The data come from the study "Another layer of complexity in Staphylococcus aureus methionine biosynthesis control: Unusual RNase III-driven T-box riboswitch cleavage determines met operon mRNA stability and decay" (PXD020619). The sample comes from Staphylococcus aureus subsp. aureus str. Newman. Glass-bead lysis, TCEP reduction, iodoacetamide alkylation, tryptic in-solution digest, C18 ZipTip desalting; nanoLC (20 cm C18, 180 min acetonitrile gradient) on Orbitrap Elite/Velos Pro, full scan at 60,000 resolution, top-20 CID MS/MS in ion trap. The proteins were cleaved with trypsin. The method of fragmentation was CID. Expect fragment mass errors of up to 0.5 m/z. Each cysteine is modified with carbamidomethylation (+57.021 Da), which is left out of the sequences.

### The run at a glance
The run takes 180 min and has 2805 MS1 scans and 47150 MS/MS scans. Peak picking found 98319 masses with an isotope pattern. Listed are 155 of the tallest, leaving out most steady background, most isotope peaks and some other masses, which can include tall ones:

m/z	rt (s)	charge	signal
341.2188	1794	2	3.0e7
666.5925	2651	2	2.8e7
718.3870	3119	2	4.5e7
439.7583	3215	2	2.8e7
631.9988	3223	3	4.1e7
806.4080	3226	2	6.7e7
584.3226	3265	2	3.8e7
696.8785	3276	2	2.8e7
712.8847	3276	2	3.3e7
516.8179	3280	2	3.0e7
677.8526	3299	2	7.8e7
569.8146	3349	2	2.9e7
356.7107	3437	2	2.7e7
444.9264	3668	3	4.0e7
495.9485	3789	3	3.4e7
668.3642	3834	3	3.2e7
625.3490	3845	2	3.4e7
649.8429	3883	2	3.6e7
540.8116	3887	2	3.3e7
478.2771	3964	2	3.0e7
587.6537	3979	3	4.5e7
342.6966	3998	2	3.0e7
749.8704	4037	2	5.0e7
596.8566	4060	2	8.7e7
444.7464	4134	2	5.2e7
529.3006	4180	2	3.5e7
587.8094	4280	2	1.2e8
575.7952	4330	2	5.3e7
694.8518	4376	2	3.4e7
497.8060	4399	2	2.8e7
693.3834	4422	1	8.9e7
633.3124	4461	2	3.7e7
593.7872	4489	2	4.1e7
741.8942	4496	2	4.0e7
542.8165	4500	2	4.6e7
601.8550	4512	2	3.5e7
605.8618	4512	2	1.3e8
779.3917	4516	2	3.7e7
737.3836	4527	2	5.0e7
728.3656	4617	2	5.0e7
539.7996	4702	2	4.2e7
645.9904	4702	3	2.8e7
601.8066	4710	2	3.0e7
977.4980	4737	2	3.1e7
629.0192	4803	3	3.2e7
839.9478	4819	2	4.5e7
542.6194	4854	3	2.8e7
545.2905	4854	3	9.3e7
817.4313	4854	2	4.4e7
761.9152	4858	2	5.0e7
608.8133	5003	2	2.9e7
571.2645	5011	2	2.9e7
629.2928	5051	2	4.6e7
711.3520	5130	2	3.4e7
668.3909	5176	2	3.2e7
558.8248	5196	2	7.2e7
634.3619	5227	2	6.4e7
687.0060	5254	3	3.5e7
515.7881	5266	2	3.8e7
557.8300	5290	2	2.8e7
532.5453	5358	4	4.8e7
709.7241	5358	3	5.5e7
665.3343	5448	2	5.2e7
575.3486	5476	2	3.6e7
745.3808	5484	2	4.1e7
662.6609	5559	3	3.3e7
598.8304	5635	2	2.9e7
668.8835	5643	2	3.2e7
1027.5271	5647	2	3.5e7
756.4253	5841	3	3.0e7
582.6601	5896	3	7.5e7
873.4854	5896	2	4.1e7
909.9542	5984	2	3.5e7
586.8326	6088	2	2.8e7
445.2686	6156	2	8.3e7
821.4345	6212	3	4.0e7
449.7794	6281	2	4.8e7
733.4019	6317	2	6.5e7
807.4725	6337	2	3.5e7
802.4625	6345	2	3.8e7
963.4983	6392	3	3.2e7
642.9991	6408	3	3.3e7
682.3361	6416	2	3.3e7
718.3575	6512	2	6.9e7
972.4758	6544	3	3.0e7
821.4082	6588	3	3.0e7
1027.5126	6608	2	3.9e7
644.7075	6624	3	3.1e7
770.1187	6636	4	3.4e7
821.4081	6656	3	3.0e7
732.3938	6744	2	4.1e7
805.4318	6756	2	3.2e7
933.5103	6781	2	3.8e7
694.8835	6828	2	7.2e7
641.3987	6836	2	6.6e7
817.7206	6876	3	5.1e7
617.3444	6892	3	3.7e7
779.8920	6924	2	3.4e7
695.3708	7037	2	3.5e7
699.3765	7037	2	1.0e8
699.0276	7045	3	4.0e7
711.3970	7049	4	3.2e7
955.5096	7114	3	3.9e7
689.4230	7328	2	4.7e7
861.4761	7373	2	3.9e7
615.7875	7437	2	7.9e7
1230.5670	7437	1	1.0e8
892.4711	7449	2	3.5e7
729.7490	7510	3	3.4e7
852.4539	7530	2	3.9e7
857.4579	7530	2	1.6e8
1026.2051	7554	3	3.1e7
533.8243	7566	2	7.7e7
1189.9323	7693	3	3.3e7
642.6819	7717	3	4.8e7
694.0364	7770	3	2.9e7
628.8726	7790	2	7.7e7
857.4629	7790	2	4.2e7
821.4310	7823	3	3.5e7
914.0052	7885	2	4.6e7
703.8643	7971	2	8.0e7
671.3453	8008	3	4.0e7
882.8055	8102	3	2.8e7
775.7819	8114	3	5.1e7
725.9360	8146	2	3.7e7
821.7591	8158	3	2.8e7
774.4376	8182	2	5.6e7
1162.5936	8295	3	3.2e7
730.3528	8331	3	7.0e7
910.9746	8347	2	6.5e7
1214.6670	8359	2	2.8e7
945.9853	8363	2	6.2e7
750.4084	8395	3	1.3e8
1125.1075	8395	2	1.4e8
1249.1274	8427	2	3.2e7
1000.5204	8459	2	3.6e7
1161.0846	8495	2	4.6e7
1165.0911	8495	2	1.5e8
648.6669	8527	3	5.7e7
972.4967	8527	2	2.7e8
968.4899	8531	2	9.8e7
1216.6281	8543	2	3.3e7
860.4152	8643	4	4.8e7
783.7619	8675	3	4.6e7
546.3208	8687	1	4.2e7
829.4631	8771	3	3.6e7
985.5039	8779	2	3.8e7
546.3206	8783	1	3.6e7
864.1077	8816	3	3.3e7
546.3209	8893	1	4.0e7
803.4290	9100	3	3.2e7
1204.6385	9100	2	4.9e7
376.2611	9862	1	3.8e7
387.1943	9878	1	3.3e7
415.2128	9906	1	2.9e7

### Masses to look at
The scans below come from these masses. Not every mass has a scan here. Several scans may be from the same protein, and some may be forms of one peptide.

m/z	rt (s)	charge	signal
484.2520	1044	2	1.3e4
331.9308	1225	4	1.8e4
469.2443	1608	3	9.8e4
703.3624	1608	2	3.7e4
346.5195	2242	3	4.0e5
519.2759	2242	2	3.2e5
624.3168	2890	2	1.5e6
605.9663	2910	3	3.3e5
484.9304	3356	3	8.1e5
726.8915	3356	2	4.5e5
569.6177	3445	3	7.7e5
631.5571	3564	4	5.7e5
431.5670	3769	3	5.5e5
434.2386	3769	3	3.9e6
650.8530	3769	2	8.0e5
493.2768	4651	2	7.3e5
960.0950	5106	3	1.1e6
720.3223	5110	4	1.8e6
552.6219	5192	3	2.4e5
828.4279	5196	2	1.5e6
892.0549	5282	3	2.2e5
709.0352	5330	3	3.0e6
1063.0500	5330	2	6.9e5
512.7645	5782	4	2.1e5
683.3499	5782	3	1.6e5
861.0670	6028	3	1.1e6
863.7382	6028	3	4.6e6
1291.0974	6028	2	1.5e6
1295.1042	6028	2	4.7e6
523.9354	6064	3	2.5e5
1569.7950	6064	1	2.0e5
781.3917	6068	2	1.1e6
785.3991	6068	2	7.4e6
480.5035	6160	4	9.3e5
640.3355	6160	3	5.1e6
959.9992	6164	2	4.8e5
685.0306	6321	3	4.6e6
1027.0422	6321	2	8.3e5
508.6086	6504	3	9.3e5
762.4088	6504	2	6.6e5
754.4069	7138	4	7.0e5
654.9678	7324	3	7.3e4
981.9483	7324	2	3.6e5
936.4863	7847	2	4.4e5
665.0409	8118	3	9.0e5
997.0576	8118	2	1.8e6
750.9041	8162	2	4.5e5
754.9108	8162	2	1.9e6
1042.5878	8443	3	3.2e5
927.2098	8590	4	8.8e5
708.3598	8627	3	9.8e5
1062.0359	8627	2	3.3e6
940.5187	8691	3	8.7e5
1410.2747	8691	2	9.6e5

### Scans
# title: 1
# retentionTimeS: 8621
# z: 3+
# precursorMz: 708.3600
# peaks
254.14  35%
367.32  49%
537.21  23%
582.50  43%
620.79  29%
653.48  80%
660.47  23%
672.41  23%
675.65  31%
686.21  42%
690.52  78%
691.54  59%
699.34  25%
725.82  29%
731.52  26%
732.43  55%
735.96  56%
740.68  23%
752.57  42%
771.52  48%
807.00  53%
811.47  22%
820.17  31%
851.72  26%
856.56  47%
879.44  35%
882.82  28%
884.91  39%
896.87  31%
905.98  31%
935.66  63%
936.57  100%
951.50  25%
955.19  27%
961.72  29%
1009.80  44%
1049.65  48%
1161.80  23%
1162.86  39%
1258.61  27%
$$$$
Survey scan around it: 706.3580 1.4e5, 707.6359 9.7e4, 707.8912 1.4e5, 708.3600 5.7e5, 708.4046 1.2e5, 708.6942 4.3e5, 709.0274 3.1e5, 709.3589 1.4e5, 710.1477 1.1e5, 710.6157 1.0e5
Labelled peaks:
582.50 → y6
620.79 → b12-H2O++
653.48 → y7
686.21 → b13++
735.96 → b14++
752.57 → y8
771.52 → b15++
807.00 → b16++
856.56 → b17++
884.91 → b18++
896.87 → y18++
951.50 → b9
1009.80 → y11
1258.61 → b12
Ranked matches:
#1 CAVSSLSDMYSGIVAAVGSLK[Label:13C(6)15N(2)] (highly likely)
From: Citrate synthase (citZ, A0A0H3K8Z0)

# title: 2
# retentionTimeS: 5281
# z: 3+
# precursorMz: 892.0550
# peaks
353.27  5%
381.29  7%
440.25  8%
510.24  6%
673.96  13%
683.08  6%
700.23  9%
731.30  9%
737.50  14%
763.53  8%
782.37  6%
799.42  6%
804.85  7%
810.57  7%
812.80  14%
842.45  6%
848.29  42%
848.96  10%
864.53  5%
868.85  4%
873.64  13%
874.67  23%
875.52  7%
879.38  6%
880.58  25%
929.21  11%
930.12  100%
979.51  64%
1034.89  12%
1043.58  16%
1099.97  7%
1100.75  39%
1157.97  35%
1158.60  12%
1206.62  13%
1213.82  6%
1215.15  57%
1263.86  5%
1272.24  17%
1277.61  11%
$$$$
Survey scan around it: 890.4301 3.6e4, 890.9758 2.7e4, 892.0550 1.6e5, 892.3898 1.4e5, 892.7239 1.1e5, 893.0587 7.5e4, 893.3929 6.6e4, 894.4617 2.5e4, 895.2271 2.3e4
Labelled peaks:
440.25 → y4
673.96 → y11++
700.23 → b6-NH3 or y6-H2O
731.30 → y12++
799.42 → b7-NH3
810.57 → y20+++
812.80 → y13++
848.29 → y14++
930.12 → y15++
979.51 → y16++ or b8
1034.89 → y17-H2O++ or y17-NH3++
1043.58 → y17++
1100.75 → y18++
1157.97 → y19++
1215.15 → y20++
1272.24 → y21++
Ranked matches:
#1 MNNDNQVYAYDFEGER[Label:13C(6)15N(4)]YDVGEK[Label:13C(6)15N(2)] (almost certain)
From: UTP--glucose-1-phosphate uridylyltransferase (gtaB, Q99RD4)

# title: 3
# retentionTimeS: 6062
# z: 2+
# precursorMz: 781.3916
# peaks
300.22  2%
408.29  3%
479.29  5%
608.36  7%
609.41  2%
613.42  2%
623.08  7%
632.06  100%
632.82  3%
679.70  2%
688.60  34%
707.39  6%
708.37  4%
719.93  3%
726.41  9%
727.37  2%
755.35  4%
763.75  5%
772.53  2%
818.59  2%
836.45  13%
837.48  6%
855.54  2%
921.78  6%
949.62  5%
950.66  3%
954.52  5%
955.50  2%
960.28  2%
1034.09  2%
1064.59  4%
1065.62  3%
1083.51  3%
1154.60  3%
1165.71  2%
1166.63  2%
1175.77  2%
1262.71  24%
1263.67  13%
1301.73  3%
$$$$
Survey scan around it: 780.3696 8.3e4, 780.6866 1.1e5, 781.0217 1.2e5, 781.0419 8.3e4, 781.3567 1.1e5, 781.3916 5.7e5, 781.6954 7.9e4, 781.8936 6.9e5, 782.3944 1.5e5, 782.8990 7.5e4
Labelled peaks:
300.22 → b3
408.29 → y3
479.29 → y4
608.36 → y5
609.41 → y5 13C
613.42 → b6
632.06 → y11++
688.60 → y12++
707.39 → y6
726.41 → b7
727.37 → b7 13C
836.45 → y7
855.54 → b8
949.62 → y8
950.66 → y8 13C
954.52 → b9
955.50 → b9 13C
1064.59 → y9
1083.51 → b10
1154.60 → b11
1262.71 → y11
1263.67 → y11 13C
1301.73 → b12
Ranked matches:
#1 GELPTDIEVEAFNK (almost certain)
From: Citrate synthase (citZ, A0A0H3K8Z0)

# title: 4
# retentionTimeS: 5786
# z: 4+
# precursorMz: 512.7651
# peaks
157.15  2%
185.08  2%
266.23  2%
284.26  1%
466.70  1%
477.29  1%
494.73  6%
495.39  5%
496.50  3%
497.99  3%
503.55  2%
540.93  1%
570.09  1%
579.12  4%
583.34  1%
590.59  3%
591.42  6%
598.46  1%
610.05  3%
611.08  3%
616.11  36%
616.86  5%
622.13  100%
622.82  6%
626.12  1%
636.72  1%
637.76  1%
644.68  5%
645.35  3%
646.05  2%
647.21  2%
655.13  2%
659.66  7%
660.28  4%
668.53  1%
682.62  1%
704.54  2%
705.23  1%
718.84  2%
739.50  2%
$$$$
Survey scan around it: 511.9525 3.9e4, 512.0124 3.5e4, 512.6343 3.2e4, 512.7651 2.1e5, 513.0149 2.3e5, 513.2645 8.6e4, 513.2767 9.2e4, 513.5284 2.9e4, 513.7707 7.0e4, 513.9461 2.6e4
Labelled peaks:
157.15 → a2
503.55 → y8++
611.08 → y10++
616.11 → y15-H2O+++
622.13 → y15+++
Ranked matches:
#1 AIEDHFDSQK[Label:13C(6)15N(2)]ELEMVLK[Label:13C(6)15N(2)] (almost certain)
From: UTP--glucose-1-phosphate uridylyltransferase (gtaB, Q99RD4)

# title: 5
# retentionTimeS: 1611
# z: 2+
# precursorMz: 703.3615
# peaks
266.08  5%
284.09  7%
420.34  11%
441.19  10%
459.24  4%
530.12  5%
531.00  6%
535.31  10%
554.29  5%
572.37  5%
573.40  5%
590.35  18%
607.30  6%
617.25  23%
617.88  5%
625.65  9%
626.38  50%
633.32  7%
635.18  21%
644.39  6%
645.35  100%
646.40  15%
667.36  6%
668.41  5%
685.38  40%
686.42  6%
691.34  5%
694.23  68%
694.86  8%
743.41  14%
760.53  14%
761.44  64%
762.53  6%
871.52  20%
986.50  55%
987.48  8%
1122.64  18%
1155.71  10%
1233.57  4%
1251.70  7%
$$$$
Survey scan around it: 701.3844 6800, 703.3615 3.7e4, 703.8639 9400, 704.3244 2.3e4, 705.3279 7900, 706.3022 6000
Labelled peaks:
284.09 → y2
420.34 → y3
535.31 → y4
626.38 → b10++
645.35 → b5
694.23 → precursor-H2O++
743.41 → y6-H2O
761.44 → y6
762.53 → y6 13C
871.52 → b7
986.50 → b8
987.48 → b8 13C
1122.64 → b9
1233.57 → b10-H2O
1251.70 → b10
Ranked matches:
#1 LSYR[Label:13C(6)15N(4)]DPEDK[Label:13C(6)15N(2)]EK[Label:13C(6)15N(2)] (almost certain)
From: Threonine--tRNA ligase (thrS, A6QHL6)

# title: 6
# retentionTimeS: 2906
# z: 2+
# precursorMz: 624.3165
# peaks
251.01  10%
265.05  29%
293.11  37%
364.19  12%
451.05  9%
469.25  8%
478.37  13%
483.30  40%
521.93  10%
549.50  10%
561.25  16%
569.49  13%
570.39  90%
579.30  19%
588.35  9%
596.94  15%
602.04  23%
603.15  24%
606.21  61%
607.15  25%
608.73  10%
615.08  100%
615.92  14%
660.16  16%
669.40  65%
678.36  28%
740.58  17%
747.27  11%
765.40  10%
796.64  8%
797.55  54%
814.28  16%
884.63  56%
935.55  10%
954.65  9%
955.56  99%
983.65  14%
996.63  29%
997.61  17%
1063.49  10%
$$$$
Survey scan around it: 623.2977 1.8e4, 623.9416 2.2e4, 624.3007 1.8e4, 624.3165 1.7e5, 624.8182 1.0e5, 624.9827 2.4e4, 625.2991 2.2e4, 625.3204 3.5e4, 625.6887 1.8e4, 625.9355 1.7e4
Labelled peaks:
265.05 → a2
293.11 → b2
364.19 → b3
478.37 → y10++
483.30 → y4
561.25 → b6-H2O
570.39 → y5
579.30 → b6
615.08 → precursor-H2O++
669.40 → y6
678.36 → b7
740.58 → y7
765.40 → b8
797.55 → y8
884.63 → y9
935.55 → b10
955.56 → y10
1063.49 → b11
Ranked matches:
#1 YEASGAVSGLQR[Label:13C(6)15N(4)] (almost certain)
From: Threonine--tRNA ligase (thrS, A6QHL6)

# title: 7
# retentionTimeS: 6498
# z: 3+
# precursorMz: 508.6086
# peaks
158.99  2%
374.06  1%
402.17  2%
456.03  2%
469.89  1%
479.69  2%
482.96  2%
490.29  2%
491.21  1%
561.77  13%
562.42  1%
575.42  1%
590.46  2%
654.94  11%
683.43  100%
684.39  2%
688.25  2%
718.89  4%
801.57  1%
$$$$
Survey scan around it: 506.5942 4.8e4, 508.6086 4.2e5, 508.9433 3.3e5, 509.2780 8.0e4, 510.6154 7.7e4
Labelled peaks:
561.77 → y9++
654.94 → y10++
683.43 → y11++
718.89 → y12++
Ranked matches:
#1 SAGWIAHILEQYK[Label:13C(6)15N(2)] (almost certain)
From: Citrate synthase (citZ, A0A0H3K8Z0)

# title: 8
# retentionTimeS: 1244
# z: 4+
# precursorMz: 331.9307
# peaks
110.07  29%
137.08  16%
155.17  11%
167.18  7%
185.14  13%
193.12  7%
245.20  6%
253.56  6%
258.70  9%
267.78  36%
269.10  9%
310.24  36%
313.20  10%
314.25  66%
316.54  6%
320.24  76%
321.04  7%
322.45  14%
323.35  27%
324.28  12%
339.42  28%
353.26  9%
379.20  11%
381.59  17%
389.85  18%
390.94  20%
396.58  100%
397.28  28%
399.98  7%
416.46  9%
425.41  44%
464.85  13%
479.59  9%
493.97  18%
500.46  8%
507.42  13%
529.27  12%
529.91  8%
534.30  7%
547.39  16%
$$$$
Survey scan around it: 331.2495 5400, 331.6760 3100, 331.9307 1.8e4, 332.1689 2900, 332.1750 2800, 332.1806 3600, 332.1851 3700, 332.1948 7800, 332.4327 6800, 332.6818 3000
Labelled peaks:
110.07 → Imm-H
137.08 → y1-H2O
155.17 → y1
267.78 → b5++
310.24 → y8+++
339.42 → y3
379.20 → b4-H2O
389.85 → b7++
396.58 → y7++
397.28 → b4
416.46 → b8-H2O++
425.41 → b8++
464.85 → y8++
493.97 → b9++
500.46 → y9++
529.27 → b10++ or y5-H2O
534.30 → b5
547.39 → y5
Ranked matches:
#1 HSTAHLMAHAIK[Label:13C(6)15N(2)] (almost certain)
From: Threonine--tRNA ligase (thrS, A6QHL6)

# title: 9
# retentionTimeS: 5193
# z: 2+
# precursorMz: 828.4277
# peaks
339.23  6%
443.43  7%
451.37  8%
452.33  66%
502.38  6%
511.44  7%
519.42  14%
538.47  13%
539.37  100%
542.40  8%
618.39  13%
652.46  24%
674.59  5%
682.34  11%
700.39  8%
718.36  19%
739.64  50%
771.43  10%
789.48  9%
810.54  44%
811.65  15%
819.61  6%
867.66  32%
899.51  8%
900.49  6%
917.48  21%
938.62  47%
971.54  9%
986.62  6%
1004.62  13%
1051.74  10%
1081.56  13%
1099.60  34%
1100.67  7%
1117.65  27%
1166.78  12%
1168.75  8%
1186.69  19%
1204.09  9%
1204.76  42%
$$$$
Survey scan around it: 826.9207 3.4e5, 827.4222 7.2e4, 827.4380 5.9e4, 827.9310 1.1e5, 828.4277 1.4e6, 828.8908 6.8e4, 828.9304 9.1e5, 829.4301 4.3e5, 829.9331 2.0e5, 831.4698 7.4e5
Labelled peaks:
452.33 → y4
539.37 → y5
652.46 → y6
700.39 → b7-H2O
718.36 → b7
739.64 → y7
771.43 → b8-H2O
789.48 → b8
819.61 → precursor-H2O++
867.66 → y8
899.51 → b9-H2O
917.48 → b9
938.62 → y9
986.62 → b10-H2O
1004.62 → b10
1051.74 → y10
1099.60 → b11-H2O
1117.65 → b11
1166.78 → y11
1186.69 → b12-H2O
1204.76 → b12
Ranked matches:
#1 GTTTEDIAQSISPGLR[Label:13C(6)15N(4)] (almost certain)
From: Threonine--tRNA ligase (thrS, A6QHL6)

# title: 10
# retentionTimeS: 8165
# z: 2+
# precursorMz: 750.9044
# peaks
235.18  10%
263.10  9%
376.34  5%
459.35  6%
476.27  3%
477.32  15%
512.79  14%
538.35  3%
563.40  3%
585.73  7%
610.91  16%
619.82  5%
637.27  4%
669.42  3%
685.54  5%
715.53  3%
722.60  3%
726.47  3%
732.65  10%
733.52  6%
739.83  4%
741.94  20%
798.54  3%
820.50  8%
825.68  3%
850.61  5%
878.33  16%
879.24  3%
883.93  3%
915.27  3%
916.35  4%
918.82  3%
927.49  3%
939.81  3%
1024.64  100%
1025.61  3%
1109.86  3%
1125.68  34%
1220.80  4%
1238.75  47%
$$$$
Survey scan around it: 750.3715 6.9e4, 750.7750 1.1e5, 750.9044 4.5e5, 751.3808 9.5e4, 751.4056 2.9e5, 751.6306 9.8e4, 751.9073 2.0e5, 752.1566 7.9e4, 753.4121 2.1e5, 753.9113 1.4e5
Labelled peaks:
235.18 → a2
263.10 → b2
376.34 → b3
459.35 → b4-H2O
477.32 → b4
512.79 → y8++
538.35 → y4
563.40 → y9++
610.91 → y10-H2O++
669.42 → y11++
741.94 → precursor-H2O++
927.49 → y7
1024.64 → y8
1025.61 → y8 13C
1125.68 → y9
1220.80 → y10-H2O
1238.75 → y10
Ranked matches:
#1 YVLTPEIFDYLK (almost certain)
From: UTP--glucose-1-phosphate uridylyltransferase (gtaB, Q99RD4)

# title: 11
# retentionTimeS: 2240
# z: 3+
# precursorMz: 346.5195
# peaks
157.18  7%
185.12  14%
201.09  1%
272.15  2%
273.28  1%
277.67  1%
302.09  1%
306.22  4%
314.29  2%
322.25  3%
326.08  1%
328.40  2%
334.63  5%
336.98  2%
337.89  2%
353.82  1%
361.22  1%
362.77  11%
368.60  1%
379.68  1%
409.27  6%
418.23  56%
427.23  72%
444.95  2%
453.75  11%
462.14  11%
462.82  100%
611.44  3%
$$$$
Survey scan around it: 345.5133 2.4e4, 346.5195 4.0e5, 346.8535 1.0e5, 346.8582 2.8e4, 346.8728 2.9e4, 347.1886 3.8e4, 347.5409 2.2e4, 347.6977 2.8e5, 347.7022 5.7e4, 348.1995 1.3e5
Labelled peaks:
157.18 → a2
185.12 → y1 or b2
306.22 → y5++
314.29 → b3
322.25 → y2
362.77 → y6++
409.27 → b4-H2O
418.23 → b8-H2O++ or y7-H2O++
453.75 → y8-H2O++
462.82 → y8++
611.44 → y5
Ranked matches:
#1 IAELGTMHR[Label:13C(6)15N(4)] (almost certain)
From: Threonine--tRNA ligase (thrS, A6QHL6)

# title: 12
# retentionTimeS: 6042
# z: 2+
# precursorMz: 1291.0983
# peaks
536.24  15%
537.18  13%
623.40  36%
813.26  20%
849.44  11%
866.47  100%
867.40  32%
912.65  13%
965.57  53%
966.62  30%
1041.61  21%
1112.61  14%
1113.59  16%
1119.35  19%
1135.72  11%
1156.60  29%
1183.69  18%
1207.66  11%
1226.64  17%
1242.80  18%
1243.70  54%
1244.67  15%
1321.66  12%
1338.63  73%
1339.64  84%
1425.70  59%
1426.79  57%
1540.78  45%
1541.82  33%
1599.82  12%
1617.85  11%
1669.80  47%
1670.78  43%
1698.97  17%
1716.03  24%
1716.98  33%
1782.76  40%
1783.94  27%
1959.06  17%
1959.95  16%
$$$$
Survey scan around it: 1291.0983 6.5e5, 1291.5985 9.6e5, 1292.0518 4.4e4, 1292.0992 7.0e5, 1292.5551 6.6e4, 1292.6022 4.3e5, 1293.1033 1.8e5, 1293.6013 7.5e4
Labelled peaks:
536.24 → y4
623.40 → y5
849.44 → y7-NH3
866.47 → y7
867.40 → y7 13C
912.65 → b8
965.57 → y8
966.62 → y8 13C
1041.61 → b9
1112.61 → y9
1156.60 → b10
1226.64 → b11-NH3
1243.70 → b11
1244.67 → b11 13C
1321.66 → y11-NH3
1338.63 → y11
1425.70 → y12
1426.79 → y12 13C
1540.78 → y13
1541.82 → y13 13C
1599.82 → b14-NH3
1669.80 → y14
1670.78 → y14 13C
1698.97 → b15-NH3
1716.03 → b15
1782.76 → y15
1783.94 → y15 13C
1959.06 → b17
1959.95 → b17 13C
Ranked matches:
#1 VVEVNEELEDSPEFVNESPYEK (highly likely)
From: Glycine cleavage system H protein (gcvH, A6QFB6)

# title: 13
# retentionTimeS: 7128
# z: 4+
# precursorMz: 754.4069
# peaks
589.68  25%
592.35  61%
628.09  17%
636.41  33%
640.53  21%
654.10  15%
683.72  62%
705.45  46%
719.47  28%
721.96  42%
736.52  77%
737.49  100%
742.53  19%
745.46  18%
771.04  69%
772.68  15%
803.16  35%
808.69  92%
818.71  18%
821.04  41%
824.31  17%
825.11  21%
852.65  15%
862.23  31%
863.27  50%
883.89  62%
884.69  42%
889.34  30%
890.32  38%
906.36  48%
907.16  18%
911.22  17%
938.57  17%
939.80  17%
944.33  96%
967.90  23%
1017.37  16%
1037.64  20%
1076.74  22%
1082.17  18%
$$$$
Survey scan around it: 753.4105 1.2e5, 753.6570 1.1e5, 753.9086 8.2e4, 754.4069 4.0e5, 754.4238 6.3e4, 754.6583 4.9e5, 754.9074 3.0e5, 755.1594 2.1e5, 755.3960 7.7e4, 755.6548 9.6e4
Labelled peaks:
592.35 → y4
636.41 → y10++ or b16+++
705.45 → y5
721.96 → b19+++
736.52 → y12++
771.04 → b20+++
772.68 → b13++
808.69 → b21+++
852.65 → y6
944.33 → b24+++
1037.64 → y8
1082.17 → b19++
Ranked matches:
#1 VR[Label:13C(6)15N(4)]QDK[Label:13C(6)15N(2)]EPLK[Label:13C(6)15N(2)]PNPDLSYAANFLYMLR[Label:13C(6)15N(4)] (about even)
#2 VR[Label:13C(6)15N(4)]QDK[Label:13C(6)15N(2)]EPIK[Label:13C(6)15N(2)]PNPDLSYAANFLYMLR[Label:13C(6)15N(4)] (about even)
The sequence fits with Ile and with Leu.
From: Citrate synthase (citZ, A0A0H3K8Z0)

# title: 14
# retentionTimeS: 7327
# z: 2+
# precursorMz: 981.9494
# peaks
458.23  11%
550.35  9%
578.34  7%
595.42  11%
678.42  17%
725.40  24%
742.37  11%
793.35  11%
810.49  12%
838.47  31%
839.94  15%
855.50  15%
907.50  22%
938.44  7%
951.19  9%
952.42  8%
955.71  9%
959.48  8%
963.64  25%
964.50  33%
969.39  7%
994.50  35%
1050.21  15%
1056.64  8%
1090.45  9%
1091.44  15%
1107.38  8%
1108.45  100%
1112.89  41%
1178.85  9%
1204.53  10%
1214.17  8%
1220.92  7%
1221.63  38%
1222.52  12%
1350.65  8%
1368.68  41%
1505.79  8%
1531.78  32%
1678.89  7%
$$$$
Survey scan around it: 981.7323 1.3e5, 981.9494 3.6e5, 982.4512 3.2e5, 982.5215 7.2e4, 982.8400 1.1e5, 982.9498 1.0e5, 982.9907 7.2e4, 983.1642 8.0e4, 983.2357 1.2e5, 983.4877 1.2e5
Labelled peaks:
458.23 → y4
578.34 → b5-NH3
595.42 → b5
678.42 → y6
725.40 → b6-NH3
742.37 → b6
793.35 → y7
838.47 → b7-NH3
839.94 → y14++
855.50 → b7
907.50 → y8
969.39 → b8
994.50 → y9
1056.64 → b9
1090.45 → y10-H2O
1091.44 → y10-NH3
1108.45 → y10
1204.53 → y11-NH3
1221.63 → y11
1222.52 → y11 13C
1350.65 → y12-H2O
1368.68 → y12
1505.79 → b13
1531.78 → y13
1678.89 → y14
Ranked matches:
#1 GNIFYFINSNDGYDASR[Label:13C(6)15N(4)] (almost certain)
From: UPF0354 protein NWMN_1636 (NWMN_1636, A6QHS6)

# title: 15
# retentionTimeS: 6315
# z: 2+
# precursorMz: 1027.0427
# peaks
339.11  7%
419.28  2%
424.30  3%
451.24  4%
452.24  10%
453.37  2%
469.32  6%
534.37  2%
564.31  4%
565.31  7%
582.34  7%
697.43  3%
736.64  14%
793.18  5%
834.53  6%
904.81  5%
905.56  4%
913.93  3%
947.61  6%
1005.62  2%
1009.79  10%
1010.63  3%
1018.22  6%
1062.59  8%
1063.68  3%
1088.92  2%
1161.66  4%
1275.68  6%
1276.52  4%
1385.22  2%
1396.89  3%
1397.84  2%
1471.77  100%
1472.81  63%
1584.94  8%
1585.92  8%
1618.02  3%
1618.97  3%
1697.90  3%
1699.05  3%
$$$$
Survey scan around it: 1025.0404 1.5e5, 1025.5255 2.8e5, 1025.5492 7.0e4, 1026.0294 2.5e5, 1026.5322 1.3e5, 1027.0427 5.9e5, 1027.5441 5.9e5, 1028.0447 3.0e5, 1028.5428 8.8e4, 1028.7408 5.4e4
Labelled peaks:
339.11 → b3-NH3
419.28 → y3
451.24 → b4-H2O
452.24 → b4-NH3
453.37 → b4-NH3 13C
469.32 → b4
534.37 → y4
564.31 → b5-H2O
565.31 → b5-NH3
582.34 → b5
697.43 → y5
736.64 → y12++
793.18 → y13++
834.53 → y6
947.61 → y7
1018.22 → precursor-H2O++
1062.59 → y8
1063.68 → y8 13C
1161.66 → y9
1275.68 → y10
1276.52 → y10 13C
1471.77 → y12
1472.81 → y12 13C
1584.94 → y13
1585.92 → y13 13C
1618.02 → b14-NH3
1618.97 → b14-NH3 13C
1697.90 → y14
1699.05 → y14 13C
Ranked matches:
#1 QVQIIPVNVDLHYDYAR[Label:13C(6)15N(4)] (almost certain)
From: Threonine--tRNA ligase (thrS, A6QHL6)

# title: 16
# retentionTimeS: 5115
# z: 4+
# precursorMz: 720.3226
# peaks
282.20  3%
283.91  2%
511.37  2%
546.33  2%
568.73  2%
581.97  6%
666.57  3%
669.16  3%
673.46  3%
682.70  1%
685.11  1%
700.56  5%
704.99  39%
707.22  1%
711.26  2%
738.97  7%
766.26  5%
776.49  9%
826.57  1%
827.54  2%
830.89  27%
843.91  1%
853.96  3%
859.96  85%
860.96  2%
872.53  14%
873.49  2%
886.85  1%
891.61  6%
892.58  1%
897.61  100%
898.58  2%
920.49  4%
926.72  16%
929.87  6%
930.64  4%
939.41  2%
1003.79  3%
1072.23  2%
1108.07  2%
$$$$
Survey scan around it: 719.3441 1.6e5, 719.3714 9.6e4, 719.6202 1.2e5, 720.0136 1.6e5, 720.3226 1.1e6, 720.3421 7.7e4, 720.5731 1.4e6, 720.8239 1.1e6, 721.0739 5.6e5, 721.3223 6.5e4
Labelled peaks:
581.97 → y14+++
666.57 → y10++
738.97 → y18+++
766.26 → y12++
776.49 → y19+++
830.89 → y20+++
859.96 → y21+++
872.53 → y14++
897.61 → y22+++
926.72 → y23+++
929.87 → y15++
1003.79 → y16++
Ranked matches:
#1 TSLSYIAHFDPDAENESDENR[Label:13C(6)15N(4)]YER[Label:13C(6)15N(4)] (almost certain)
From: Citrate synthase (citZ, A0A0H3K8Z0)

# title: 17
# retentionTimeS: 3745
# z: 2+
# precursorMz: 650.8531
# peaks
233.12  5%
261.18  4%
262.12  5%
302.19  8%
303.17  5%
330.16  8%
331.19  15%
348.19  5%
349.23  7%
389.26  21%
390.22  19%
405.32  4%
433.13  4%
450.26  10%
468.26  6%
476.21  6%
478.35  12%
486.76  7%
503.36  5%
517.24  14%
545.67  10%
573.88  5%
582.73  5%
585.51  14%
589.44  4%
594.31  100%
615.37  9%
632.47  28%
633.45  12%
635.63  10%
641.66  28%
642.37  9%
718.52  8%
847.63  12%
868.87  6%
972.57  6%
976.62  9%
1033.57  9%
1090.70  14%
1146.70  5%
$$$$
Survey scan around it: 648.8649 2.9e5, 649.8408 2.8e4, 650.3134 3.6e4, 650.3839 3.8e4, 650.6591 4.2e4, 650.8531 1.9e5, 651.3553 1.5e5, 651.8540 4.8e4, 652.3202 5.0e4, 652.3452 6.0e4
Labelled peaks:
405.32 → y3
517.24 → b9++
573.88 → b10++
585.51 → y10-H2O++
589.44 → y5
594.31 → y10++
718.52 → y6
847.63 → y7
976.62 → y8
1033.57 → b9
1090.70 → y9
1146.70 → b10
Ranked matches:
#1 LPNEEELAHLK[Label:13C(6)15N(2)] (almost certain)
From: Citrate synthase (citZ, A0A0H3K8Z0)

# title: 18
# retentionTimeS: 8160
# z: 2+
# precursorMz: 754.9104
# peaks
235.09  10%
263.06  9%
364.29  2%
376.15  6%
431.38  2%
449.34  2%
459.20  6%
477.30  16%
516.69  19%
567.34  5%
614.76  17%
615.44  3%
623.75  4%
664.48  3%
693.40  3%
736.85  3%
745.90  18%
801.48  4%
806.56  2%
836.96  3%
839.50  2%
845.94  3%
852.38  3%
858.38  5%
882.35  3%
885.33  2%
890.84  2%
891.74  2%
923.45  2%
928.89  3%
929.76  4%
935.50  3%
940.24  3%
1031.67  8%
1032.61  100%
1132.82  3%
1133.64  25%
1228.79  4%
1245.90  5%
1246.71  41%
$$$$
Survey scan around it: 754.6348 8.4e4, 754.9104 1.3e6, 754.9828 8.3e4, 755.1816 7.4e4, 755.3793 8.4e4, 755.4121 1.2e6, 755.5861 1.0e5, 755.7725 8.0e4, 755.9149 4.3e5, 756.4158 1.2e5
Relative to scan 10, the neutral mass is about 8.01 Da heavier. Recurring here: scan 10's b2, b3 and b4. Moved by the same mass, divided by the ion's charge: scan 10's y8 to 1032.61, y8++ to 516.69, y9 to 1133.64, y9++ to 567.34, y10 to 1246.71.
Labelled peaks:
235.09 → a2
263.06 → b2
376.15 → b3
431.38 → y3
449.34 → a4
477.30 → b4
516.69 → y8++
567.34 → y9++
614.76 → y10-H2O++
693.40 → y5
745.90 → precursor-H2O++
806.56 → y6
1032.61 → y8
1133.64 → y9
1228.79 → y10-H2O
1246.71 → y10
Ranked matches:
#1 YVLTPEIFDYLK[Label:13C(6)15N(2)] (almost certain)
From: UTP--glucose-1-phosphate uridylyltransferase (gtaB, Q99RD4)

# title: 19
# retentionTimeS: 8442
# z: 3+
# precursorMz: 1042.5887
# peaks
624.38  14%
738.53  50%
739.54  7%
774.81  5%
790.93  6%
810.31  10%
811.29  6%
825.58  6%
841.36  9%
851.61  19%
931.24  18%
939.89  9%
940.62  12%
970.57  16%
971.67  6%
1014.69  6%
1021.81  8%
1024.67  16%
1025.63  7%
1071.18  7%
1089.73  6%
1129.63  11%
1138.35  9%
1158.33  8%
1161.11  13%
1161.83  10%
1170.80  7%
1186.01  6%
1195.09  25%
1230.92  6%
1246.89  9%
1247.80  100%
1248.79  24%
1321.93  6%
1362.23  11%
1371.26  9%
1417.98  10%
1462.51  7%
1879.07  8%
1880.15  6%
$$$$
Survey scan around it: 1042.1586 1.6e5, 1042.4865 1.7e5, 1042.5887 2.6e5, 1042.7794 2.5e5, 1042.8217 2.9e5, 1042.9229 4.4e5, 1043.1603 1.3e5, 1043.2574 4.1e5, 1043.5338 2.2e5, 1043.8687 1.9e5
Labelled peaks:
624.38 → y6-NH3 or y11++
738.53 → y7
739.54 → y7 13C
790.93 → b14++
851.61 → y8
931.24 → b18-H2O++
939.89 → b18++
1021.81 → b9-H2O
1138.35 → b21++
1186.01 → b22-H2O++
1195.09 → b22++
1230.92 → y11-NH3
1247.80 → y11
1248.79 → y11 13C
1417.98 → y13
1462.51 → b28-H2O++
1879.07 → b18
1880.15 → b18 13C
Ranked matches:
#1 IGK[Label:13C(6)15N(2)]ELELFTNSQLVGAGLPLWLPNGATIR[Label:13C(6)15N(4)] (about even)
From: Threonine--tRNA ligase (thrS, A6QHL6), if the peptide is right

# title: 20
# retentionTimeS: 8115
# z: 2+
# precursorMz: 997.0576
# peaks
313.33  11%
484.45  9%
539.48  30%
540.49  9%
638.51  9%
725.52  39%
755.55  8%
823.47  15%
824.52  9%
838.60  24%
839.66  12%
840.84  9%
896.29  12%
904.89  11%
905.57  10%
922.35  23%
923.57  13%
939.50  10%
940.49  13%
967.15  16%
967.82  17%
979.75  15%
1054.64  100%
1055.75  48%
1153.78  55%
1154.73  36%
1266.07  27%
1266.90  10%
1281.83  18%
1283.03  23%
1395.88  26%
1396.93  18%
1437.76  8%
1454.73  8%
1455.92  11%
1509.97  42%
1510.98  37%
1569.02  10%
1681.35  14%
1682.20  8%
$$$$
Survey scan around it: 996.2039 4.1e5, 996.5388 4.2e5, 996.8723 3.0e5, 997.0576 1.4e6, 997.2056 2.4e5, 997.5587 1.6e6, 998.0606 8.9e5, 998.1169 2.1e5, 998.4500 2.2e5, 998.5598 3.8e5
Labelled peaks:
313.33 → y3
484.45 → b5
539.48 → y5
540.49 → y5 13C
638.51 → y6
725.52 → y7
755.55 → y14++
823.47 → b8-NH3
824.52 → b8-NH3 13C
838.60 → y8
839.66 → y8 13C
896.29 → y17-H2O++
939.50 → b9
967.82 → y9
1054.64 → y10
1055.75 → y10 13C
1153.78 → y11
1154.73 → y11 13C
1281.83 → y12
1395.88 → y13
1396.93 → y13 13C
1437.76 → b14-NH3
1454.73 → b14
1509.97 → y14
1510.98 → y14 13C
Ranked matches:
#1 AIADINNQVSELSVLIASK[Label:13C(6)15N(2)] (almost certain)
From: ATP synthase subunit b (atpF, A6QIV1)

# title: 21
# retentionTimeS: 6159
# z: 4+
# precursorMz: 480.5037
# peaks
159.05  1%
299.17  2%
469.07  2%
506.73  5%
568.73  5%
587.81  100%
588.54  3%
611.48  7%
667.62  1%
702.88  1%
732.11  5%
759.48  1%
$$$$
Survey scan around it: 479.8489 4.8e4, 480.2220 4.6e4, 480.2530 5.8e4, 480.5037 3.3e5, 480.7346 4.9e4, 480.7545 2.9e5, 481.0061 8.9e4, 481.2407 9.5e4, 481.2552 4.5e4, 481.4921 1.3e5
Labelled peaks:
299.17 → y2
469.07 → y11+++
506.73 → y12+++
568.73 → y13+++
587.81 → y14+++
611.48 → y15+++
Ranked matches:
#1 SAGWIAHILEQYK[Label:13C(6)15N(2)]DNR[Label:13C(6)15N(4)] (highly likely)
From: Citrate synthase (citZ, A0A0H3K8Z0)

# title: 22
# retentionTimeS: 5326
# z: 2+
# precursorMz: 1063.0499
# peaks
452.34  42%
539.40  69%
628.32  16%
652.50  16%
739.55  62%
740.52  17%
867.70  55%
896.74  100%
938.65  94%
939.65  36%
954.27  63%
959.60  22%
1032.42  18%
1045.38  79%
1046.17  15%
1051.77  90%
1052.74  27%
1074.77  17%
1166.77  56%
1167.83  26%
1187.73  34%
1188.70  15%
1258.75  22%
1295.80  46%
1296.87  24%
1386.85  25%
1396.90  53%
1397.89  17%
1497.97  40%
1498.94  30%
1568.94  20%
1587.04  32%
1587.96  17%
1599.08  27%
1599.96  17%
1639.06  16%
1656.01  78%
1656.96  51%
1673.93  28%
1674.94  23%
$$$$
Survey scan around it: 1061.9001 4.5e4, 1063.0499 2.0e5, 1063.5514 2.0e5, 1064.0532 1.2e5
Compared with scan 9, this peptide measures about 469.24 Da heavier. Recurring here: scan 9's y5, y6, y7, y8, y9, y10 and y11. Moved by the same mass: scan 9's b7 to 1187.73 (b11 here), b8 to 1258.75 (b12 here), b9 to 1386.85 (b13 here), b11 to 1587.04 (b15 here), b12 to 1673.93 (b16 here).
Labelled peaks:
452.34 → y4 or b4-H2O
539.40 → y5
628.32 → b6
652.50 → y6
739.55 → y7
740.52 → y7 13C
867.70 → y8
896.74 → y17++
938.65 → y9
939.65 → y9 13C
954.27 → y18++
959.60 → b9
1051.77 → y10
1052.74 → y10 13C
1074.77 → b10
1166.77 → y11
1167.83 → y11 13C
1187.73 → b11
1188.70 → b11 13C
1258.75 → b12
1295.80 → y12
1296.87 → y12 13C
1386.85 → b13
1396.90 → y13
1397.89 → y13 13C
1497.97 → y14
1498.94 → y14 13C
1568.94 → b15-H2O
1587.04 → b15
1587.96 → b15 13C
1599.08 → y15
1599.96 → y15 13C
1639.06 → y16-NH3
1656.01 → y16
1656.96 → y16 13C
1673.93 → b16
1674.94 → b16 13C
Ranked matches:
#1 AFDK[Label:13C(6)15N(2)]GTTTEDIAQSISPGLR[Label:13C(6)15N(4)] (almost certain)
From: Threonine--tRNA ligase (thrS, A6QHL6)

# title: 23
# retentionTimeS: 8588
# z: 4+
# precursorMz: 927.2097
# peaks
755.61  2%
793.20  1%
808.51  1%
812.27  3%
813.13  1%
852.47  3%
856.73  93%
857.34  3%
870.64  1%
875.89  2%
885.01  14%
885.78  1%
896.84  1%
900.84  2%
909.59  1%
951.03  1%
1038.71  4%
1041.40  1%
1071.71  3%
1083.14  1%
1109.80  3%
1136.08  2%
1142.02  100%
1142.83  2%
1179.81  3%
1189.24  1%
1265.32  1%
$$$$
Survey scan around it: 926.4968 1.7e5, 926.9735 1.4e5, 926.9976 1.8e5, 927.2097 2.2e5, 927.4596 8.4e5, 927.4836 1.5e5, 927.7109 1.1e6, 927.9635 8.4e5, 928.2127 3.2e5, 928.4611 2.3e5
Labelled peaks:
755.61 → y13++
812.27 → y14++
856.73 → b8
1142.02 → y29+++
Ranked matches:
#1 GLIPNVDFYSASVYHCMEIPHDLFTPIFAVSR[Label:13C(6)15N(4)] (about even)
From: Citrate synthase (citZ, A0A0H3K8Z0), if the peptide is right

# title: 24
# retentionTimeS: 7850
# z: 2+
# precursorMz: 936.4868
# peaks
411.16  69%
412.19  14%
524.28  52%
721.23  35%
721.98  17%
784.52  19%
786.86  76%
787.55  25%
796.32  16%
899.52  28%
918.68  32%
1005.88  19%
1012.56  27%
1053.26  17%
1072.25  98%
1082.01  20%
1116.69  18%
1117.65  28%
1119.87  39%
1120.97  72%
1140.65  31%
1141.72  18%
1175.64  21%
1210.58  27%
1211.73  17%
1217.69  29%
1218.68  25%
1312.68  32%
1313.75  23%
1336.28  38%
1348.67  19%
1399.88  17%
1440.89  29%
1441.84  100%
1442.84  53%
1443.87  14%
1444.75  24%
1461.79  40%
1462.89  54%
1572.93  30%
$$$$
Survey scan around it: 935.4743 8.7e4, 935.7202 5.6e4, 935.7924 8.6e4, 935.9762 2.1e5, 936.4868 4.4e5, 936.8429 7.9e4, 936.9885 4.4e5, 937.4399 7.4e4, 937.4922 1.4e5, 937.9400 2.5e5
Labelled peaks:
411.16 → y3
412.19 → y3 13C
524.28 → y4
784.52 → y6
899.52 → y7
1012.56 → y8
1140.65 → y9
1141.72 → y9 13C
1217.69 → b11-H2O
1218.68 → b11-H2O 13C
1312.68 → y11
1313.75 → y11 13C
1348.67 → b12
1399.88 → y12
1444.75 → b13-NH3
1461.79 → b13
Ranked matches:
#1 EETLSTAQLDFLLPER[Label:13C(6)15N(4)] (almost certain)
From: Threonine--tRNA ligase (thrS, A6QHL6)

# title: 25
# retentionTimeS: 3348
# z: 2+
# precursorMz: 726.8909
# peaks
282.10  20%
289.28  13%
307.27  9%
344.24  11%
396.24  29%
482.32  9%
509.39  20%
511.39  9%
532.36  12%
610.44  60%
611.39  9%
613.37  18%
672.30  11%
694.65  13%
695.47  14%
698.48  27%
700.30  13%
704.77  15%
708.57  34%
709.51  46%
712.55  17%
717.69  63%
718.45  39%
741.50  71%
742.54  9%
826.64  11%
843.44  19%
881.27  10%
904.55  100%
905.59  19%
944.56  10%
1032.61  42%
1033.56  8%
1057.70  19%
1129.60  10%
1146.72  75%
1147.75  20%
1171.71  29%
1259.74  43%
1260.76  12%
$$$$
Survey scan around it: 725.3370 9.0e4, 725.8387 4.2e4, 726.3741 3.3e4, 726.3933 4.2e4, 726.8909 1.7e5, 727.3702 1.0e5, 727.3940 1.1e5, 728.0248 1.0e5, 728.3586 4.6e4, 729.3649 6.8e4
Labelled peaks:
289.28 → b3-H2O
307.27 → b3
396.24 → y3
509.39 → y4
532.36 → b5-NH3
610.44 → y5
611.39 → y5 13C
695.47 → b6-NH3
698.48 → y11++
712.55 → b6
717.69 → precursor-H2O++
741.50 → y6
742.54 → y6 13C
843.44 → b7
904.55 → y7
905.59 → y7 13C
944.56 → b8
1032.61 → y8
1033.56 → y8 13C
1057.70 → b9
1129.60 → y9-NH3
1146.72 → y9
1147.75 → y9 13C
1171.71 → b10
1259.74 → y10
1260.76 → y10 13C
Ranked matches:
#1 GK[Label:13C(6)15N(2)]LNQYMTLNPR[Label:13C(6)15N(4)] (almost certain)
From: Citrate synthase (citZ, A0A0H3K8Z0)

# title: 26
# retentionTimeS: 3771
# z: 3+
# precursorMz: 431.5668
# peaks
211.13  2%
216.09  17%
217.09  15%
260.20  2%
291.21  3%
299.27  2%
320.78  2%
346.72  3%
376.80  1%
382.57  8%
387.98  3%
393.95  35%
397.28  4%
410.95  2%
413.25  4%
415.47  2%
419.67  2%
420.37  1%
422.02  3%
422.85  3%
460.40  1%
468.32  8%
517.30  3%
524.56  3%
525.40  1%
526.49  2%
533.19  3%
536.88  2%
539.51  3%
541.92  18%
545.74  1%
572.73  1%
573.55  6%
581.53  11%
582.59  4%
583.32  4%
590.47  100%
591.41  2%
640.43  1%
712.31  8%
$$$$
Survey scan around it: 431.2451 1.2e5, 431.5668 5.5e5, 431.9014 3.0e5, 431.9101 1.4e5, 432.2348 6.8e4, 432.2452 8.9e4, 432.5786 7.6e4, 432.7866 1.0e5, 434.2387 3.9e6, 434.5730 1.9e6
Compared with scan 17, the neutral mass is about 8.01 Da lighter. Recurring here: that scan's b9++. Shifted by that mass, divided by the ion's charge: that scan's y3 to 397.28, y10++ to 590.47.
Labelled peaks:
291.21 → y5++
346.72 → y6-H2O++
393.95 → y10+++
397.28 → y3
413.25 → b7++
468.32 → y4
517.30 → b9++
541.92 → y9++
581.53 → y5 or y10-H2O++
583.32 → b5
590.47 → y10++
712.31 → b6
Ranked matches:
#1 LPNEEELAHLK (almost certain)
From: Citrate synthase (citZ, A0A0H3K8Z0)

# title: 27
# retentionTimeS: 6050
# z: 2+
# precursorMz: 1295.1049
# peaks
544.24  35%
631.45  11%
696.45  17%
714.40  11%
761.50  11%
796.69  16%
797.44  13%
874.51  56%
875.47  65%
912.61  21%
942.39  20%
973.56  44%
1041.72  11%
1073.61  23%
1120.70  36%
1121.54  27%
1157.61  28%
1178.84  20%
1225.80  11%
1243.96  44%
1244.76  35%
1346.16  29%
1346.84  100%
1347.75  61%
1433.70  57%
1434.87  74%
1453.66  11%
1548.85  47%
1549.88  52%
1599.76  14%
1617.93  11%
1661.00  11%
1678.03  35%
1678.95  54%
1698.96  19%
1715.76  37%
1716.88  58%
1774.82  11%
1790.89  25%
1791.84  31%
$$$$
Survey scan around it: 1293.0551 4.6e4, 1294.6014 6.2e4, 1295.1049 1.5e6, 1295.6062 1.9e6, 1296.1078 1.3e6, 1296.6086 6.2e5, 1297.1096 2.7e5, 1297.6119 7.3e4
Against scan 12, this peptide measures about 8.01 Da heavier. The peaks in common include scan 12's b8, b9 and b15. Moved by the same mass: scan 12's y4 to 544.24, y5 to 631.45, y7 to 874.51, y8 to 973.56, y9 to 1120.70.
Labelled peaks:
544.24 → y4
631.45 → y5
874.51 → y7
912.61 → b8
973.56 → y8
1041.72 → b9
1120.70 → y9
1121.54 → y9 13C
1225.80 → b11-H2O
1346.84 → y11
1347.75 → y11 13C
1433.70 → y12
1548.85 → y13
1549.88 → y13 13C
1599.76 → b14-NH3
1678.03 → y14
1698.96 → b15-NH3
1715.76 → b15
1790.89 → y15
1791.84 → y15 13C
Ranked matches:
#1 VVEVNEELEDSPEFVNESPYEK[Label:13C(6)15N(2)] (highly likely)
From: Glycine cleavage system H protein (gcvH, A6QFB6)

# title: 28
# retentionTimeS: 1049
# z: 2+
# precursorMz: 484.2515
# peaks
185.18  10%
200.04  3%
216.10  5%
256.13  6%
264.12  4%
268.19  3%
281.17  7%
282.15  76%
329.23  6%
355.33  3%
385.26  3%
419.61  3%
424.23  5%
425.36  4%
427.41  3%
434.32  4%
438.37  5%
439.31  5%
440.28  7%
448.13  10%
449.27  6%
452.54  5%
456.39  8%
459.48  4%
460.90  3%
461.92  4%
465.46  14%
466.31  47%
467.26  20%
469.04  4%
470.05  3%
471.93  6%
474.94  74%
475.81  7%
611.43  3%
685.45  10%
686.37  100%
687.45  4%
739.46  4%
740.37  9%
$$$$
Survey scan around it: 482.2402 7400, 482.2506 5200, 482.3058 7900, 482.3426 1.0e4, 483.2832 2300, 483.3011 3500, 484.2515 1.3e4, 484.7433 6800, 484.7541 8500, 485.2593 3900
Labelled peaks: none made
Ranked matches: none found

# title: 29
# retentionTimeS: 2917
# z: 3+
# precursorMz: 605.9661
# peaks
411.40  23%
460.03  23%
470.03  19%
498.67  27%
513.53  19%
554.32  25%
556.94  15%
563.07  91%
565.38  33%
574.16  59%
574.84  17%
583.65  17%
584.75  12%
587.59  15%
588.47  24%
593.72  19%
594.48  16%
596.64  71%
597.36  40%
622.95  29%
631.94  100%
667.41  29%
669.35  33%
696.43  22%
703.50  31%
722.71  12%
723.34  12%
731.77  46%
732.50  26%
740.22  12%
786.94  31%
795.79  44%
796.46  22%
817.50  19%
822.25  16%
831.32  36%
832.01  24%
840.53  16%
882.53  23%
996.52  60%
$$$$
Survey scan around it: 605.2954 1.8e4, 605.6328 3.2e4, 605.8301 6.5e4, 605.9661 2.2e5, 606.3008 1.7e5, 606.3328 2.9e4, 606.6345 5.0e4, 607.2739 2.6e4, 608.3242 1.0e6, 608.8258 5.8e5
Labelled peaks:
411.40 → b3
554.32 → y5
563.07 → y14+++
565.38 → b9-H2O++
574.16 → b9++
622.95 → b10-H2O++
631.94 → b10++
667.41 → b11++
669.35 → y6
703.50 → y12++
731.77 → b12++
786.94 → b13-H2O++
795.79 → b13++
831.32 → b14++
Ranked matches:
#1 ER[Label:13C(6)15N(4)]DINR[Label:13C(6)15N(4)]DIDDAEQAK[Label:13C(6)15N(2)] (almost certain)
From: ATP synthase subunit b (atpF, A6QIV1)

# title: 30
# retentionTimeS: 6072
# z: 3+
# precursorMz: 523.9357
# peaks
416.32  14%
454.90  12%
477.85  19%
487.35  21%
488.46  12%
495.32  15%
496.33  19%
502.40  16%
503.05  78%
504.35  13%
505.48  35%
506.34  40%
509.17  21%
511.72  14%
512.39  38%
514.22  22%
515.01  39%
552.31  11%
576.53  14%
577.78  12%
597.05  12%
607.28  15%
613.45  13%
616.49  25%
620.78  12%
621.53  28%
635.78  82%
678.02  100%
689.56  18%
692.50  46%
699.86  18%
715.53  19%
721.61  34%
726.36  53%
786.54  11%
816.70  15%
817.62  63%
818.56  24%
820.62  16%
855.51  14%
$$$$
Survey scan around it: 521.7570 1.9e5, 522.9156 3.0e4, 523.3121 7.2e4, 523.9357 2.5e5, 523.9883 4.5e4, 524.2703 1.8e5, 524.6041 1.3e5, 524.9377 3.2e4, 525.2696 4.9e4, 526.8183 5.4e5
Relative to scan 3, the neutral mass is about 8.02 Da heavier. The peaks in common include that scan's b6, b7 and b8. Shifted by that mass, divided by the ion's charge: that scan's y3 to 416.32, y4 to 487.35, y5 to 616.49, y6 to 715.53, y11++ to 635.78.
Labelled peaks:
416.32 → y3
477.85 → b9++
487.35 → y4
613.45 → b6
616.49 → y5
635.78 → y11++
692.50 → y12++
715.53 → y6
726.36 → b7
855.51 → b8
Ranked matches:
#1 GELPTDIEVEAFNK[Label:13C(6)15N(2)] (almost certain)
From: Citrate synthase (citZ, A0A0H3K8Z0)

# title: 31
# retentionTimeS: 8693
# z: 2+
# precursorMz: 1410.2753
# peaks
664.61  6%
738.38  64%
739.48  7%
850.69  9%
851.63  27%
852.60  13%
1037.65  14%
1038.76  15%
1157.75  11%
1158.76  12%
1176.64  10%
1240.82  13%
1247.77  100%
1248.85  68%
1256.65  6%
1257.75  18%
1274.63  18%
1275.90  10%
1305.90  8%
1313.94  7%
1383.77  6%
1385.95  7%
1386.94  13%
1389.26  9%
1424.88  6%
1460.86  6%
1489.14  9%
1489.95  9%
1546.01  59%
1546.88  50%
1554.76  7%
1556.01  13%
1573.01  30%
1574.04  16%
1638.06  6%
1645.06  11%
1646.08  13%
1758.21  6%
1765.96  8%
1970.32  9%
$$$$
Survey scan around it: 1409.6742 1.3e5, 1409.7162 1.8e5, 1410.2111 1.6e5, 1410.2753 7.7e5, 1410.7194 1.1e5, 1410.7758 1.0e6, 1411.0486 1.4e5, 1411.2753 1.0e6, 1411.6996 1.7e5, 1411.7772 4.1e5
Labelled peaks:
738.38 → y7
739.48 → y7 13C
851.63 → y8
852.60 → y8 13C
1037.65 → y9
1157.75 → b10-H2O
1158.76 → b10-NH3
1247.77 → y11
1248.85 → y11 13C
1256.65 → b11-H2O
1257.75 → b11-NH3
1274.63 → b11
1313.94 → b12-H2O
1385.95 → b13-NH3
1489.14 → y14
1489.95 → y14 13C
1546.01 → y15
1546.88 → y15 13C
1556.01 → b15-NH3
1573.01 → b15
1574.04 → b15 13C
1645.06 → y16
1646.08 → y16 13C
1758.21 → y17
1765.96 → b17-NH3
Ranked matches:
#1 ELELFTNSQLVGAGLPLWLPNGATIR[Label:13C(6)15N(4)] (highly likely)
From: Threonine--tRNA ligase (thrS, A6QHL6)

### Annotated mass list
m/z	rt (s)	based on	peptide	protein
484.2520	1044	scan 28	no label	-
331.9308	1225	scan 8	HSTAHLMAHAIK[Label:13C(6)15N(2)]	thrS
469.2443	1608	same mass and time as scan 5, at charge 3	LSYR[Label:13C(6)15N(4)]DPEDK[Label:13C(6)15N(2)]EK[Label:13C(6)15N(2)]	thrS
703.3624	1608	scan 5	LSYR[Label:13C(6)15N(4)]DPEDK[Label:13C(6)15N(2)]EK[Label:13C(6)15N(2)]	thrS
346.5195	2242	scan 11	IAELGTMHR[Label:13C(6)15N(4)]	thrS
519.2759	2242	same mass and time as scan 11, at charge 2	IAELGTMHR[Label:13C(6)15N(4)]	thrS
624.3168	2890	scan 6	YEASGAVSGLQR[Label:13C(6)15N(4)]	thrS
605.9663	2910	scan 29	ER[Label:13C(6)15N(4)]DINR[Label:13C(6)15N(4)]DIDDAEQAK[Label:13C(6)15N(2)]	atpF
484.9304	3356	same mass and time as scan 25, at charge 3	GK[Label:13C(6)15N(2)]LNQYMTLNPR[Label:13C(6)15N(4)]	citZ
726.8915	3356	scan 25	GK[Label:13C(6)15N(2)]LNQYMTLNPR[Label:13C(6)15N(4)]	citZ
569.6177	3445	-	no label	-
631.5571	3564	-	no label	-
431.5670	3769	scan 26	LPNEEELAHLK	citZ
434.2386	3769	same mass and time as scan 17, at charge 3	LPNEEELAHLK[Label:13C(6)15N(2)]	citZ
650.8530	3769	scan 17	LPNEEELAHLK[Label:13C(6)15N(2)]	citZ
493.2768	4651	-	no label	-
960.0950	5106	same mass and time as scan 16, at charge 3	TSLSYIAHFDPDAENESDENR[Label:13C(6)15N(4)]YER[Label:13C(6)15N(4)]	citZ
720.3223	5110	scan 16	TSLSYIAHFDPDAENESDENR[Label:13C(6)15N(4)]YER[Label:13C(6)15N(4)]	citZ
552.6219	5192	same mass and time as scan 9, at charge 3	GTTTEDIAQSISPGLR[Label:13C(6)15N(4)]	thrS
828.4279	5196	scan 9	GTTTEDIAQSISPGLR[Label:13C(6)15N(4)]	thrS
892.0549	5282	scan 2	MNNDNQVYAYDFEGER[Label:13C(6)15N(4)]YDVGEK[Label:13C(6)15N(2)]	gtaB
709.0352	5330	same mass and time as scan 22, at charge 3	AFDK[Label:13C(6)15N(2)]GTTTEDIAQSISPGLR[Label:13C(6)15N(4)]	thrS
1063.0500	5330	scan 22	AFDK[Label:13C(6)15N(2)]GTTTEDIAQSISPGLR[Label:13C(6)15N(4)]	thrS
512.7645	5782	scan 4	AIEDHFDSQK[Label:13C(6)15N(2)]ELEMVLK[Label:13C(6)15N(2)]	gtaB
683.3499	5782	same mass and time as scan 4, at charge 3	AIEDHFDSQK[Label:13C(6)15N(2)]ELEMVLK[Label:13C(6)15N(2)]	gtaB
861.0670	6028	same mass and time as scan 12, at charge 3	VVEVNEELEDSPEFVNESPYEK	gcvH
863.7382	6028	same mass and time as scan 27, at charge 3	VVEVNEELEDSPEFVNESPYEK[Label:13C(6)15N(2)]	gcvH
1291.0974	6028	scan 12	VVEVNEELEDSPEFVNESPYEK	gcvH
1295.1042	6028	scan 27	VVEVNEELEDSPEFVNESPYEK[Label:13C(6)15N(2)]	gcvH
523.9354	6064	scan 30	GELPTDIEVEAFNK[Label:13C(6)15N(2)]	citZ
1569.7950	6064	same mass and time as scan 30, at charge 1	GELPTDIEVEAFNK[Label:13C(6)15N(2)]	citZ
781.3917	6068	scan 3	GELPTDIEVEAFNK	citZ
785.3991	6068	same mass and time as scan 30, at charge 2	GELPTDIEVEAFNK[Label:13C(6)15N(2)]	citZ
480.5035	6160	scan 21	SAGWIAHILEQYK[Label:13C(6)15N(2)]DNR[Label:13C(6)15N(4)]	citZ
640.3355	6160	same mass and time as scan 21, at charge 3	SAGWIAHILEQYK[Label:13C(6)15N(2)]DNR[Label:13C(6)15N(4)]	citZ
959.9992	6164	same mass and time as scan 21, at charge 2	SAGWIAHILEQYK[Label:13C(6)15N(2)]DNR[Label:13C(6)15N(4)]	citZ
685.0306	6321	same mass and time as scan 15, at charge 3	QVQIIPVNVDLHYDYAR[Label:13C(6)15N(4)]	thrS
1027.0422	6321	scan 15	QVQIIPVNVDLHYDYAR[Label:13C(6)15N(4)]	thrS
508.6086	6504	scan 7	SAGWIAHILEQYK[Label:13C(6)15N(2)]	citZ
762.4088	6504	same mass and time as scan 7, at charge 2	SAGWIAHILEQYK[Label:13C(6)15N(2)]	citZ
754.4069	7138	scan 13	VR[Label:13C(6)15N(4)]QDK[Label:13C(6)15N(2)]EPLK[Label:13C(6)15N(2)]PNPDLSYAANFLYMLR[Label:13C(6)15N(4)] (I or L uncertain)	citZ
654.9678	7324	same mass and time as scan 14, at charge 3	GNIFYFINSNDGYDASR[Label:13C(6)15N(4)]	NWMN_1636
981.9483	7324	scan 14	GNIFYFINSNDGYDASR[Label:13C(6)15N(4)]	NWMN_1636
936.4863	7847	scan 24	EETLSTAQLDFLLPER[Label:13C(6)15N(4)]	thrS
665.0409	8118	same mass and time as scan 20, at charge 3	AIADINNQVSELSVLIASK[Label:13C(6)15N(2)]	atpF
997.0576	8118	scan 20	AIADINNQVSELSVLIASK[Label:13C(6)15N(2)]	atpF
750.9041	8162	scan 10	YVLTPEIFDYLK	gtaB
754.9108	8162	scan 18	YVLTPEIFDYLK[Label:13C(6)15N(2)]	gtaB
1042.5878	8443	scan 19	IGK[Label:13C(6)15N(2)]ELELFTNSQLVGAGLPLWLPNGATIR[Label:13C(6)15N(4)] (uncertain)	thrS, if the peptide is right
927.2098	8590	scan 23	GLIPNVDFYSASVYHCMEIPHDLFTPIFAVSR[Label:13C(6)15N(4)] (uncertain)	citZ, if the peptide is right
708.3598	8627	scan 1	CAVSSLSDMYSGIVAAVGSLK[Label:13C(6)15N(2)]	citZ
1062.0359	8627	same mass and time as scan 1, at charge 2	CAVSSLSDMYSGIVAAVGSLK[Label:13C(6)15N(2)]	citZ
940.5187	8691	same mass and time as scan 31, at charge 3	ELELFTNSQLVGAGLPLWLPNGATIR[Label:13C(6)15N(4)]	thrS
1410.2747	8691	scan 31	ELELFTNSQLVGAGLPLWLPNGATIR[Label:13C(6)15N(4)]	thrS

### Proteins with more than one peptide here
- Scans 1, 3, 7, 13, 16, 17, 21, 25, 26 and 30: 8 peptides of Citrate synthase (citZ, A0A0H3K8Z0). These scans cover residues 54-76, 97-120, 138-176, 195-215 and 335-350 of its 373 residues. Scan 23 may belong here too.
- Scans 2, 4, 10 and 18: 3 peptides of UTP--glucose-1-phosphate uridylyltransferase (gtaB, Q99RD4). These scans cover residues 63-79, 207-218 and 237-258 of its 288 residues.
- Scans 5, 6, 8, 9, 11, 15, 22, 24 and 31: 9 peptides of Threonine--tRNA ligase (thrS, A6QHL6). These scans cover residues 15-34, 75-86, 249-274, 357-377, 422-432, 483-498 and 547-563 of its 645 residues. Scan 19 may belong here too.
- Scans 20 and 29: 2 peptides of ATP synthase subunit b (atpF, A6QIV1). These scans cover residues 51-65 and 130-148 of its 173 residues.